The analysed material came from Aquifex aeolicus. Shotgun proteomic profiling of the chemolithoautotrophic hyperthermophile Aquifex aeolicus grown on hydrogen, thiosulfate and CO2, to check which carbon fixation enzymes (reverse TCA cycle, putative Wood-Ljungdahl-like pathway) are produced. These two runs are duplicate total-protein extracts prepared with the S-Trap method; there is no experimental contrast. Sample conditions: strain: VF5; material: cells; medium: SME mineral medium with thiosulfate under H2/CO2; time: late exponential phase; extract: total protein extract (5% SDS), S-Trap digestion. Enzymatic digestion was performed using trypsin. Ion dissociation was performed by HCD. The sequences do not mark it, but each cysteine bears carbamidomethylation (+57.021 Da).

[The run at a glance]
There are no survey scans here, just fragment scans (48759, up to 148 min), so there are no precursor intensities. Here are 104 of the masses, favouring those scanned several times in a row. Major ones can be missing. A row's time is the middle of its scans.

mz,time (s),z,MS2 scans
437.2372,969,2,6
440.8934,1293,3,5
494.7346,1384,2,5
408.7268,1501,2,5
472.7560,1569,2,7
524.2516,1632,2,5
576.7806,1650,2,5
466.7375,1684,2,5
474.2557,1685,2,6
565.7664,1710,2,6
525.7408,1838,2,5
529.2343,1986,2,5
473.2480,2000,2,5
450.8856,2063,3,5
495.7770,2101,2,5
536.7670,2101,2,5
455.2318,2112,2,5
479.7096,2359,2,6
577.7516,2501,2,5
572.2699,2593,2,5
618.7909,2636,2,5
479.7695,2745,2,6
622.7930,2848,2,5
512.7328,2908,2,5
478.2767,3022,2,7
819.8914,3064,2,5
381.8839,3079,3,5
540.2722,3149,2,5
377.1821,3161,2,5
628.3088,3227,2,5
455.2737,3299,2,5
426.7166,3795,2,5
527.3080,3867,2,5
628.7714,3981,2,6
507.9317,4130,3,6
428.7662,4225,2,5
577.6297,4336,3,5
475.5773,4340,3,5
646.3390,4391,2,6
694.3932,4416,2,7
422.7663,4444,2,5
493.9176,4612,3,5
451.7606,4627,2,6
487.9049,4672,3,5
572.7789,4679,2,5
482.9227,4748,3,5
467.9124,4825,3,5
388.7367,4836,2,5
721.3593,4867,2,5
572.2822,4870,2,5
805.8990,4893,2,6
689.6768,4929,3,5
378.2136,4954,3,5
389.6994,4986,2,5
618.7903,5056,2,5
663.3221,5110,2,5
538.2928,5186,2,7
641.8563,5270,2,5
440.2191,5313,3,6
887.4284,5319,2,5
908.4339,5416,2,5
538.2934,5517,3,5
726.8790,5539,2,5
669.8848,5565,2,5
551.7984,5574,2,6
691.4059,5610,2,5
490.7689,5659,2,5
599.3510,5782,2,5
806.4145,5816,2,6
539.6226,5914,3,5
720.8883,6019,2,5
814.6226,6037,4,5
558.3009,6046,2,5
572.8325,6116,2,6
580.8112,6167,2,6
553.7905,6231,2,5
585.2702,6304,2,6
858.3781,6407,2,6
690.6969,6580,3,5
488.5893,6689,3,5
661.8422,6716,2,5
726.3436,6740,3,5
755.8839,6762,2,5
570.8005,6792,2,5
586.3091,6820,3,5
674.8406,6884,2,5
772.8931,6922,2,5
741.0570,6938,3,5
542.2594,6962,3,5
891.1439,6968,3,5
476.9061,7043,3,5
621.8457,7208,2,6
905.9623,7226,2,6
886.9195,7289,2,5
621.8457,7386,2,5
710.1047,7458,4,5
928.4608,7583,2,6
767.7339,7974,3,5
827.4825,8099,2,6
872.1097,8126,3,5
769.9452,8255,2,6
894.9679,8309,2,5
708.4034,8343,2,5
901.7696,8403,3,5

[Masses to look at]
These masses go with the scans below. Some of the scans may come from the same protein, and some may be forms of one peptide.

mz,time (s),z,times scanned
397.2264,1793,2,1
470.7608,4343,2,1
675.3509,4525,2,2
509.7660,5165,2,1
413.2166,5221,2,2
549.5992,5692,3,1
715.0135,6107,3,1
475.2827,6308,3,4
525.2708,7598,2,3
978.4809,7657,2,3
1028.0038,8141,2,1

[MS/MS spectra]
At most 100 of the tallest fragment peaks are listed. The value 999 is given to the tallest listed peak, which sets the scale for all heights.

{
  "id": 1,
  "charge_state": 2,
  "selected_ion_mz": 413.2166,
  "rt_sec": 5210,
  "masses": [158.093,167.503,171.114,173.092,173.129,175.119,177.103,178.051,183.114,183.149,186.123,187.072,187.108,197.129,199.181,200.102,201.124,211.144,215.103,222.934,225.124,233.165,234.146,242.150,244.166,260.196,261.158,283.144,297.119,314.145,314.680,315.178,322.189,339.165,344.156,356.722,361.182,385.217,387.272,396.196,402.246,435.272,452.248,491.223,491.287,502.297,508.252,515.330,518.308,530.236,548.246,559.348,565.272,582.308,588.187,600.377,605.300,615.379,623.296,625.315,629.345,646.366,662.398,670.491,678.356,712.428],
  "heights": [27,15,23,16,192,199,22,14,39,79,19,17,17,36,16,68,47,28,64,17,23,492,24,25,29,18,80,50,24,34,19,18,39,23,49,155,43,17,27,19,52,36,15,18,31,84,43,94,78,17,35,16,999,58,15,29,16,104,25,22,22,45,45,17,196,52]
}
Peak assignments: 175.119 = y(1)+ +R; 565.272 = y(5)+; 678.356 = y(6)+ +L; 261.158 = b(2)+ +FL; 158.093 = y(1)-NH3+; 548.246 = y(5)-NH3+; 233.165 = a(2)+
Ranking:
#1 FLFAGDR 70%
From: IS1 family transposase (aq_1037, O67144), if the peptide is right

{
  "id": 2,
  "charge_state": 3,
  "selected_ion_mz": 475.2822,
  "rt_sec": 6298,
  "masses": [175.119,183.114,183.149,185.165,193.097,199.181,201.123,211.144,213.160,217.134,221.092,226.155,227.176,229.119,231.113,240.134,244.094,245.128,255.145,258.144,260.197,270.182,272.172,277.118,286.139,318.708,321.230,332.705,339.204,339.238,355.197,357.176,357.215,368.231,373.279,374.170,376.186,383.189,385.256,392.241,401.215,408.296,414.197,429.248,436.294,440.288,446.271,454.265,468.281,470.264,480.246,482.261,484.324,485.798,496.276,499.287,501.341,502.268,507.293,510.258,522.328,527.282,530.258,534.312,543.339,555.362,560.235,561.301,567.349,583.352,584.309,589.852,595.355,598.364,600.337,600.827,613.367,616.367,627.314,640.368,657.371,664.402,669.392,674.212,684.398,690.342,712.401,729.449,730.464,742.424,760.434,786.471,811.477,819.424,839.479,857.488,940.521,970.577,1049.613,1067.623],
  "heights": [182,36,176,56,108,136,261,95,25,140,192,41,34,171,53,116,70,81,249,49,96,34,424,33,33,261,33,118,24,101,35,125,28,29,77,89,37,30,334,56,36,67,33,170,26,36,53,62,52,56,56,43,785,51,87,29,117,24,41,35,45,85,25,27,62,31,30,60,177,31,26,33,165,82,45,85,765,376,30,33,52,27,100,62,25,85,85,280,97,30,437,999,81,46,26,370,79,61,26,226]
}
Peak assignments: 175.119 = y(1)+ +R; 272.172 = y(2)+ +P; 385.256 = y(3)+ +L; 484.324 = y(4)+ +V; 613.367 = y(5)+ +E; 760.434 = y(6)+ +F; 857.488 = y(7)+ +P; 429.248 = y(7)++; 970.577 = y(8)+ +L; 1067.623 = y(9)+ +P; 534.312 = y(9)++; 598.364 = y(10)++ +K; 229.119 = b(2)+ +VE; 357.215 = b(3)+ +K; 454.265 = b(4)+ +P; 567.349 = b(5)+ +L; 664.402 = b(6)+ +P; 332.705 = b(6)++; 811.477 = b(7)+ +F; 940.521 = b(8)+ +E; 255.145 = y(2)-NH3+; 368.231 = y(3)-NH3+; 595.355 = y(5)-H2O+; 742.424 = y(6)-H2O+; 839.479 = y(7)-H2O+; 1049.613 = y(9)-H2O+; 589.852 = y(10)-NH3++; 339.204 = b(3)-H2O+; 201.123 = a(2)+; 183.149 = int. PL-CO; 185.165 = int. VL-CO; 211.144 = int. PL; 213.160 = int. VL; 217.134 = int. PF-CO; 226.155 = int. KP; 240.134 = int. EK-H2O; 245.128 = int. PF; 258.144 = int. EK; 277.118 = int. FE; 339.238 = int. KPL; 355.197 = int. EKP; 374.170 = int. PFE; 376.186 = int. FEV; 436.294 = int. KPLP; 468.281 = int. EKPL; 584.309 = int. PLPFE
Ranking:
#1 VEKPLPFEVLPR 99%
From: Histidine biosynthesis bifunctional protein HisIE (hisI, O67780)

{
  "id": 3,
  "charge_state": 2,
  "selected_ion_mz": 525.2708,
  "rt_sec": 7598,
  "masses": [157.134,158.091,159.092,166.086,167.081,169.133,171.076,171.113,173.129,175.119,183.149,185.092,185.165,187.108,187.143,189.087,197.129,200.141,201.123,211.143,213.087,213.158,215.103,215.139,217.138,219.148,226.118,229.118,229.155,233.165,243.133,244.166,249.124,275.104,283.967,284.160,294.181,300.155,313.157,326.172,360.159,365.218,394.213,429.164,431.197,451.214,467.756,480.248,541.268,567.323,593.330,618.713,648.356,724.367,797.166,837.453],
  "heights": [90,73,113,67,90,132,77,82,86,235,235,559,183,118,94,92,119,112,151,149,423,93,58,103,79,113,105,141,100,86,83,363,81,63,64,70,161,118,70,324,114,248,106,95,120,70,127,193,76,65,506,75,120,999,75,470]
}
Peak assignments: 294.181 = y(2)+ +FK; 365.218 = y(3)+ +A; 480.248 = y(4)+ +D; 593.330 = y(5)+ +L; 724.367 = y(6)+ +M; 837.453 = y(7)+ +L; 467.756 = y(8)++ +P; 213.087 = b(2)+ +DP; 326.172 = b(3)+ +L; 185.092 = a(2)+; 183.149 = int. PL-CO; 201.123 = int. LD-CO; 211.143 = int. PL; 229.118 = int. LD; 300.155 = int. LDA; 360.159 = int. MLD; 431.197 = int. MLDA
Ranking:
#1 DPLMLDAFK 99%
From: DNA polymerase I (polA, O67779)

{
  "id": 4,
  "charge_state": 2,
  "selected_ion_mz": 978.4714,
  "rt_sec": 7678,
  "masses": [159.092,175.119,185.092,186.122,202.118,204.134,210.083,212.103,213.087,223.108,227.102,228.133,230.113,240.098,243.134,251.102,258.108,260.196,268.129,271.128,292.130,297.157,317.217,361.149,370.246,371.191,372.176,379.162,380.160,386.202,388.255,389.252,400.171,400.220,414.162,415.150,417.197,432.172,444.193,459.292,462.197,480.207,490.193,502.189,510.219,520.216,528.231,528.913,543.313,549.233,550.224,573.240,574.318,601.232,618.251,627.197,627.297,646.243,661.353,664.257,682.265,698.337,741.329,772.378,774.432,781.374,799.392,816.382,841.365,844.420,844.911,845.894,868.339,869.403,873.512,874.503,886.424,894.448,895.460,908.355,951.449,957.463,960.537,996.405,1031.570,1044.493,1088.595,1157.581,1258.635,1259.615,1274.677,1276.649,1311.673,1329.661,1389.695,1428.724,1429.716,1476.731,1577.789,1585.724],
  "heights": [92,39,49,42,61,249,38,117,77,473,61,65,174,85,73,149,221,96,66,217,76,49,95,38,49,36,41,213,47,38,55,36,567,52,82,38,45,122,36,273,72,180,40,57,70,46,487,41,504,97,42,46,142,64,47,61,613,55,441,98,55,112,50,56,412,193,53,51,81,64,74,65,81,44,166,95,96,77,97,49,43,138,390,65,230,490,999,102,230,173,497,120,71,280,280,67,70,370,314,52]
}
Peak assignments: 260.196 = y(2)+ +LK; 388.255 = y(3)+ +Q; 459.292 = y(4)+ +A; 574.318 = y(5)+ +D; 661.353 = y(6)+ +S; 774.432 = y(7)+ +L; 873.512 = y(8)+ +V; 960.537 = y(9)+ +S; 1031.570 = y(10)+ +A; 1088.595 = y(11)+ +G; 1274.677 = y(12)+ +W; 1389.695 = y(13)+ +D; 1476.731 = y(14)+ +S; 1577.789 = y(15)+ +T; 251.102 = b(2)+ +SY; 379.162 = b(3)+ +Q; 480.207 = b(4)+ +T; 682.265 = b(6)+ +SD; 868.339 = b(7)+ +W; 996.405 = b(9)+ +GA; 370.246 = y(3)-H2O+; 844.420 = y(16)-H2O++; 844.911 = y(16)-NH3++; 361.149 = b(3)-H2O+; 462.197 = b(4)-H2O+; 549.233 = b(5)-H2O+; 664.257 = b(6)-H2O+; 223.108 = a(2)+; 202.118 = int. QT-CO; 212.103 = int. QT-H2O; 230.113 = int. QT; 292.130 = int. YQ; 432.172 = int. QTSD; 490.193 = int. TSDW; 159.092 = imm W
Ranking:
#1 SYQTSDWGASVLSDAQLK 99%
From: DNA polymerase I (polA, O67779)

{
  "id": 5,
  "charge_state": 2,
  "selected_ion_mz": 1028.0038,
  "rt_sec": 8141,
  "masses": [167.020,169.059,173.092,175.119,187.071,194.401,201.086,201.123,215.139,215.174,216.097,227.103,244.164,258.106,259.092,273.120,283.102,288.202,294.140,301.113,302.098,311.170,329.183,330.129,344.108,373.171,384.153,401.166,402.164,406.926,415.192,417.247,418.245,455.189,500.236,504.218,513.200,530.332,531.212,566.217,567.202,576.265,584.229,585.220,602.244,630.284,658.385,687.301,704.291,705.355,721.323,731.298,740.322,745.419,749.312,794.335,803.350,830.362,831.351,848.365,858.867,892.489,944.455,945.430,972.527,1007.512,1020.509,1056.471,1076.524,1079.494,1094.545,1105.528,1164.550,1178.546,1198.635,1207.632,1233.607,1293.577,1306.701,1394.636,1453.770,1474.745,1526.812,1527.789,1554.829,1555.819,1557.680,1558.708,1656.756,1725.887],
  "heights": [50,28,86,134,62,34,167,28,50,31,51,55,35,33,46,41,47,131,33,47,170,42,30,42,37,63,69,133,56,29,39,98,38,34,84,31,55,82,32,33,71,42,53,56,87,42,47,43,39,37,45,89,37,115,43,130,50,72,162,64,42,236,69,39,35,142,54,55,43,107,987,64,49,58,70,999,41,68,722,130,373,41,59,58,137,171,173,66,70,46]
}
Peak assignments: 175.119 = y(1)+ +R; 288.202 = y(2)+ +L; 417.247 = y(3)+ +E; 530.332 = y(4)+ +I; 658.385 = y(5)+ +Q; 745.419 = y(6)+ +S; 892.489 = y(7)+ +F; 1007.512 = y(8)+ +D; 1094.545 = y(9)+ +S; 1207.632 = y(10)+ +I; 1306.701 = y(11)+ +V; 1453.770 = y(12)+ +F; 1554.829 = y(13)+ +T; 1725.887 = y(15)+ +GN; 201.086 = b(2)+ +AE; 330.129 = b(3)+ +E; 602.244 = b(6)+ +GNT; 749.312 = b(7)+ +F; 848.365 = b(8)+ +V; 1076.524 = y(9)-H2O+; 584.229 = b(6)-H2O+; 585.220 = b(6)-NH3+; 731.298 = b(7)-H2O+; 830.362 = b(8)-H2O+; 831.351 = b(8)-NH3+; 1293.577 = b(12)-NH3+; 173.092 = a(2)+; 201.123 = int. IS; 216.097 = int. NT; 259.092 = int. EE; 273.120 = int. GNT; 283.102 = int. EGN-H2O; 301.113 = int. EGN; 311.170 = int. SQI-H2O; 329.183 = int. SQI; 402.164 = int. EGNT; 1555.819 = y(13)+ iso1
Ranking:
#1 AEEGNTFVISDFSQIELR 99%
From: DNA polymerase I (polA, O67779)
Further peaks fit a co-eluting peptide: DADVVYTDVWVSMGEENK [z=2] - 187.071 = b(2)+; 302.098 = b(3)+; 401.166 = b(4)+; 500.236 = b(5)+; 576.265 = y(5)+; 794.335 = y(7)+; 1178.546 = y(10)+; 1557.680 = y(13)+; 1656.756 = y(14)+

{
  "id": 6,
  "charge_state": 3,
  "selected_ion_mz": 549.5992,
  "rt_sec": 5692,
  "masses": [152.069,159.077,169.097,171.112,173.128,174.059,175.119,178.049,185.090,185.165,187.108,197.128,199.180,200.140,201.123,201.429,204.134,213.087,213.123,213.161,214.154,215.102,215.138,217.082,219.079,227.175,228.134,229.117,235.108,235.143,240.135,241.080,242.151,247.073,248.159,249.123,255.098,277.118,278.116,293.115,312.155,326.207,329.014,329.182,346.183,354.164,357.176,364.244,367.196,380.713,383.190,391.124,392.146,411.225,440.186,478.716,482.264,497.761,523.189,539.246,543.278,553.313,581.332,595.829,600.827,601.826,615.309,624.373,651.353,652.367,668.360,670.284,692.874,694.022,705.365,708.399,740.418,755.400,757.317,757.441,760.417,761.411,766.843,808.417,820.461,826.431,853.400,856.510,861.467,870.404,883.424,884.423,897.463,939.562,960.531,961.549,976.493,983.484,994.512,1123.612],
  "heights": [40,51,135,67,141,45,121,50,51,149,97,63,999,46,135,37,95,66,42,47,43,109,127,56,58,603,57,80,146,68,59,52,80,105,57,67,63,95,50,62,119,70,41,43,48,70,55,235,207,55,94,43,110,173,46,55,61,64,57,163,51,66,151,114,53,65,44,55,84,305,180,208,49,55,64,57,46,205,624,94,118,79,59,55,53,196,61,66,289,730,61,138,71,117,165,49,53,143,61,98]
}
Peak assignments: 760.417 = y(7)+; 380.713 = y(7)++; 861.467 = y(8)+ +T; 960.531 = y(9)+ +V; 1123.612 = y(10)+ +Y; 247.073 = b(2)+ +MD; 523.189 = b(4)+ +FE; 219.079 = a(2)+
Ranking:
#1 MDFEYVTGEEGLKK selected as M+1 55%
From: DNA polymerase I (polA, O67779), if the peptide is right

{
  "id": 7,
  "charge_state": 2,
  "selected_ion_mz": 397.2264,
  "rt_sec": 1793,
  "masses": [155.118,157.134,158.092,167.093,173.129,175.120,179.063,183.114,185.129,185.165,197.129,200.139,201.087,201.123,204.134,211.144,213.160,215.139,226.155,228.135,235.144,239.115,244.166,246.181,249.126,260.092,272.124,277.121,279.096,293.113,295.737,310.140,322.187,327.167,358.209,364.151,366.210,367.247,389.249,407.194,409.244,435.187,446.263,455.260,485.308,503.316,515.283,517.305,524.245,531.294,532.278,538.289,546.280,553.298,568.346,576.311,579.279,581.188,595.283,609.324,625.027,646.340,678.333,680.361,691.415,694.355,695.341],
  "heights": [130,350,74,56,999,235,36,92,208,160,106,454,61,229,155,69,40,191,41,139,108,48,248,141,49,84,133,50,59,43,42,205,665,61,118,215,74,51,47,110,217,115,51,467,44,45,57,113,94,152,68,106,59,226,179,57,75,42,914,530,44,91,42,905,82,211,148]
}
Peak assignments: 246.181 = y(2)+ +VK; 409.244 = y(3)+ +Y; 538.289 = y(4)+ +E; 609.324 = y(5)+ +A; 680.361 = y(6)+ +A; 185.129 = b(2)+ +IA; 157.134 = a(2)+; 272.124 = int. AAE; 364.151 = int. AEY; 435.187 = int. AAEY
Ranking:
#1 IAAEYVK 99%
From: DNA polymerase I (polA, O67779)

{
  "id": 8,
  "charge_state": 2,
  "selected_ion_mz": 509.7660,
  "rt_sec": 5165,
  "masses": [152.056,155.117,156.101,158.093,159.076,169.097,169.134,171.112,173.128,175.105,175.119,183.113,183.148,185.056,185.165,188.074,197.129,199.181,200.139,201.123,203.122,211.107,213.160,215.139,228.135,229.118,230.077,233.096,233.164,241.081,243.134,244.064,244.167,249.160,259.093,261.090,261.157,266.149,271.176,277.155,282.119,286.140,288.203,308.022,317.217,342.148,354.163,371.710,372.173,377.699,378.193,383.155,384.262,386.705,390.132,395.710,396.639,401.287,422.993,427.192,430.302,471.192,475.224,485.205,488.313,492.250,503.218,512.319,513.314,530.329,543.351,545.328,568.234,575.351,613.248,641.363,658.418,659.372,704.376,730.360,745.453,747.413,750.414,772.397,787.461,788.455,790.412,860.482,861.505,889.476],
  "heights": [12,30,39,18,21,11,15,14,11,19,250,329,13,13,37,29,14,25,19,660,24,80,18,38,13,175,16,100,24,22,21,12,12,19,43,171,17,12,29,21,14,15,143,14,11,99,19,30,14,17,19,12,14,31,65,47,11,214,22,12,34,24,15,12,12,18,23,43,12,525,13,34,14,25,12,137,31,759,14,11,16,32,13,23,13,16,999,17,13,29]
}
Peak assignments: 175.119 = y(1)+ +R; 288.203 = y(2)+ +I; 401.287 = y(3)+ +L; 530.329 = y(4)+ +E; 659.372 = y(5)+ +E; 790.412 = y(6)+ +M; 395.710 = y(6)++; 889.476 = y(7)+ +V; 229.118 = b(2)+ +EV; 158.093 = y(1)-NH3+; 271.176 = y(2)-NH3+; 384.262 = y(3)-NH3+; 512.319 = y(4)-H2O+; 641.363 = y(5)-H2O+; 772.397 = y(6)-H2O+; 386.705 = y(6)-H2O++; 211.107 = b(2)-H2O+; 342.148 = b(3)-H2O+; 471.192 = b(4)-H2O+; 201.123 = a(2)+; 215.139 = int. EL-CO; 233.096 = int. ME-CO; 241.081 = int. EE-H2O; 243.134 = int. EL; 259.093 = int. EE; 261.090 = int. ME; 354.163 = int. EEL-H2O; 372.173 = int. EEL; 390.132 = int. MEE; 503.218 = int. MEEL
Ranking:
#1 EVMEELIR 99%
From: Histidine biosynthesis bifunctional protein HisIE (hisI, O67780)

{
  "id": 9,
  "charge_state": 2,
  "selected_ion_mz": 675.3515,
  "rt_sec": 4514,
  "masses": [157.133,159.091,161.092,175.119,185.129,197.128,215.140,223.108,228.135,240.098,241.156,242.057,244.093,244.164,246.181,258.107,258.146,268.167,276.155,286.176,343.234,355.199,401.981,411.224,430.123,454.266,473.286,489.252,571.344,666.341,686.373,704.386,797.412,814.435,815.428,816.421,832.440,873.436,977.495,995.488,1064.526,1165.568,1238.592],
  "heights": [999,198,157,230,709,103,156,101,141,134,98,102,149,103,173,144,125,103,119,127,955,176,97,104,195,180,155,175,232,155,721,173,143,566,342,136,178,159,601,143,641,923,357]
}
Peak assignments: 246.181 = y(2)+ +VK; 343.234 = y(3)+ +P; 571.344 = y(5)+ +VE; 686.373 = y(6)+ +D; 814.435 = y(7)+ +Q; 977.495 = y(8)+ +Y; 489.252 = y(8)++; 1064.526 = y(9)+ +S; 1165.568 = y(10)+ +T; 185.129 = b(2)+ +AL; 286.176 = b(3)+ +T; 454.266 = y(4)-H2O+; 797.412 = y(7)-NH3+; 268.167 = b(3)-H2O+; 355.199 = b(4)-H2O+; 157.133 = a(2)+; 666.341 = parent-H2O++; 197.128 = int. PV; 215.140 = int. LT; 244.093 = int. QD
Ranking:
#1 ALTSYQDVEPVK 99%
From: DNA polymerase I (polA, O67779)
Further peaks fit a co-eluting peptide: LGGEYQSLEVEK [z=2] - 228.135 = b(3)+; 276.155 = y(2)+; 704.386 = y(6)+; 832.440 = y(7)+; 1238.592 = y(11)+

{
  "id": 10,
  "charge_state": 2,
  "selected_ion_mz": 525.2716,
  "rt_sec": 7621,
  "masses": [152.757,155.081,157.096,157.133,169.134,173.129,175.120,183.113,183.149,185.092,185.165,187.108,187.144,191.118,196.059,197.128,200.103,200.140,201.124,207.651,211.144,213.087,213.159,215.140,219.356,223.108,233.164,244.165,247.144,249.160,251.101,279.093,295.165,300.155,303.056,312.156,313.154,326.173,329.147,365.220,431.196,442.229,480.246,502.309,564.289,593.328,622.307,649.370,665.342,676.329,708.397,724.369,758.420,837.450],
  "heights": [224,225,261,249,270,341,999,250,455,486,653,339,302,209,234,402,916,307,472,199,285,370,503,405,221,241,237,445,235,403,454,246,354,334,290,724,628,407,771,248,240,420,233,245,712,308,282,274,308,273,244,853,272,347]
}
The same precursor as scan 3 and at about the same time. Recurring here: that scan's b(2)+, b(3)+, y(3)+, y(4)+, y(5)+, y(6)+ and y(7)+.
Peak assignments: 365.220 = y(3)+ +AFK; 480.246 = y(4)+ +D; 593.328 = y(5)+ +L; 724.369 = y(6)+ +M; 837.450 = y(7)+ +L; 213.087 = b(2)+ +DP; 326.173 = b(3)+ +L; 185.092 = a(2)+
Ranking:
#1 DPLMLDAFK 99%
From: DNA polymerase I (polA, O67779)

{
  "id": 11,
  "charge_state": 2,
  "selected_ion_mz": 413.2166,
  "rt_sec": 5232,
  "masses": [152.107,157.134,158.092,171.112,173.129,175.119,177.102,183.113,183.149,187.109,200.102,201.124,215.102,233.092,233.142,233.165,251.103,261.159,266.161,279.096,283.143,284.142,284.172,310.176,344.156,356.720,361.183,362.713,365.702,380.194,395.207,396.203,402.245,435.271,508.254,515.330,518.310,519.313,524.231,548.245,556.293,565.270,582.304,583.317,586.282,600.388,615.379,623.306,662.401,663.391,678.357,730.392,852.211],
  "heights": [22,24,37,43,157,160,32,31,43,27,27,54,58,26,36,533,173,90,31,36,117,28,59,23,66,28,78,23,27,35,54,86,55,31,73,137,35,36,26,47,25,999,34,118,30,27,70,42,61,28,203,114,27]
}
Peak assignments: 175.119 = y(1)+ +R; 565.270 = y(5)+; 283.143 = y(5)++; 678.357 = y(6)+ +L; 261.159 = b(2)+ +FL; 158.092 = y(1)-NH3+; 548.245 = y(5)-NH3+; 233.165 = a(2)+
Ranking:
#1 FLFAGDR 70%
From: IS1 family transposase (aq_1037, O67144), if the peptide is right

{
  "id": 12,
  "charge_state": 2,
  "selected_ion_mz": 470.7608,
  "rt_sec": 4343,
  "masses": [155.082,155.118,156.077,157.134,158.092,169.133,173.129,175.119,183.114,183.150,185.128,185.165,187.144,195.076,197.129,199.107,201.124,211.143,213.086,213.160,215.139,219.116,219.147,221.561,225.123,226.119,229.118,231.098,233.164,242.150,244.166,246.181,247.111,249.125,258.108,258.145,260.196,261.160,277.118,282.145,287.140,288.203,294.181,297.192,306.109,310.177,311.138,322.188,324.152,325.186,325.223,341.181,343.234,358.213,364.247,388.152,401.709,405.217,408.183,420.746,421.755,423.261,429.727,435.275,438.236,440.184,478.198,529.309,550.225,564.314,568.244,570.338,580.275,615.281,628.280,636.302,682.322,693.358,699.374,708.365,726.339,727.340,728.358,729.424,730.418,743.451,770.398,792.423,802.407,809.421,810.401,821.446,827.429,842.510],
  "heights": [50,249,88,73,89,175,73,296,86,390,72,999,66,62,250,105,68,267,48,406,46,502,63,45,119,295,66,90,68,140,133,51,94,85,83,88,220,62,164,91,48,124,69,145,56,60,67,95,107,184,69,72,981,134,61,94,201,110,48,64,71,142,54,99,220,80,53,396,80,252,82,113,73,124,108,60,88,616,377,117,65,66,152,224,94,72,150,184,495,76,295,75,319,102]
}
Peak assignments: 260.196 = y(2)+ +IK; 423.261 = y(3)+ +Y; 570.338 = y(4)+ +F; 699.374 = y(5)+ +E; 827.429 = y(6)+ +Q; 242.150 = b(2)+ +IQ; 341.181 = y(5)-H2O++; 809.421 = y(6)-H2O+; 810.401 = y(6)-NH3+; 405.217 = y(6)-H2O++; 225.123 = b(2)-NH3+
Ranking:
#1 IQEFYIK 90%
From: DNA polymerase I (polA, O67779)
Further peaks fit a co-eluting peptide: M(ox)VEEFIR [z=2] - 175.119 = y(1)+; 247.111 = b(2)+; 288.203 = y(2)+; 435.275 = y(3)+; 564.314 = y(4)+; 693.358 = y(5)+; 792.423 = y(6)+

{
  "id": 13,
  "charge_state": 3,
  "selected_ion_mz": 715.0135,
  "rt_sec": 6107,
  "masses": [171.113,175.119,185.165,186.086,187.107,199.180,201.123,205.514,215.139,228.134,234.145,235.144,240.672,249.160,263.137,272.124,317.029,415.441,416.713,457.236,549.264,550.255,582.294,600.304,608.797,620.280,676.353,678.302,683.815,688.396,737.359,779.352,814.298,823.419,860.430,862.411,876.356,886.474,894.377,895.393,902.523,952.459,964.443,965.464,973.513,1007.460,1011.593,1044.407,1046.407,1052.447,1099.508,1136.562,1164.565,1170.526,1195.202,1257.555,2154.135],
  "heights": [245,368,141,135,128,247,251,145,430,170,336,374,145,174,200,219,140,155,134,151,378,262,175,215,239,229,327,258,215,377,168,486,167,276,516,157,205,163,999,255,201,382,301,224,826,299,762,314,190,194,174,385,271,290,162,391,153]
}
Peak assignments: 175.119 = y(1)+ +R; 549.264 = y(5)+; 678.302 = y(6)+ +E; 779.352 = y(7)+ +T; 894.377 = y(8)+ +D; 1007.460 = y(9)+ +L; 1170.526 = y(10)+ +Y; 600.304 = b(5)+; 860.430 = b(7)+ +PY; 973.513 = b(8)+ +L; 1136.562 = b(9)+ +Y; 876.356 = y(8)-H2O+; 582.294 = b(5)-H2O+
Ranking:
#1 RLENSPYLYLDTETTGDR 99%
From: DNA polymerase I (polA, O67779)

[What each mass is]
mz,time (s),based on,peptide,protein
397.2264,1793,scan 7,IAAEYVK,polA
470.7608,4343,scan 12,IQEFYIK,polA
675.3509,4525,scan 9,ALTSYQDVEPVK,polA
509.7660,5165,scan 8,EVMEELIR,hisI
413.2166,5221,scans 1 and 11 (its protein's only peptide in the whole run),FLFAGDR (uncertain),"IS1 family transposase (O67144), if the peptide is right (rests on one peptide)"
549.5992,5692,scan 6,MDFEYVTGEEGLKK selected as M+1 (uncertain),"polA, if the peptide is right"
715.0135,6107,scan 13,RLENSPYLYLDTETTGDR,polA
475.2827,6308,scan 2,VEKPLPFEVLPR,hisI
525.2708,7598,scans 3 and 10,DPLMLDAFK,polA
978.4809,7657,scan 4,SYQTSDWGASVLSDAQLK,polA
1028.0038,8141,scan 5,AEEGNTFVISDFSQIELR,polA

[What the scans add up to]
- Scans 2 and 8: 2 peptides of Histidine biosynthesis bifunctional protein HisIE (hisI, O67780). These scans cover residues 108-119 and 195-202 of its 205 residues.
- Scans 3, 4, 5, 7, 9, 10, 12 and 13: 7 peptides of DNA polymerase I (polA, O67779). These scans cover residues 18-35, 124-141, 228-234, 271-282 and 343-376 of its 574 residues. Scan 6 may belong here too.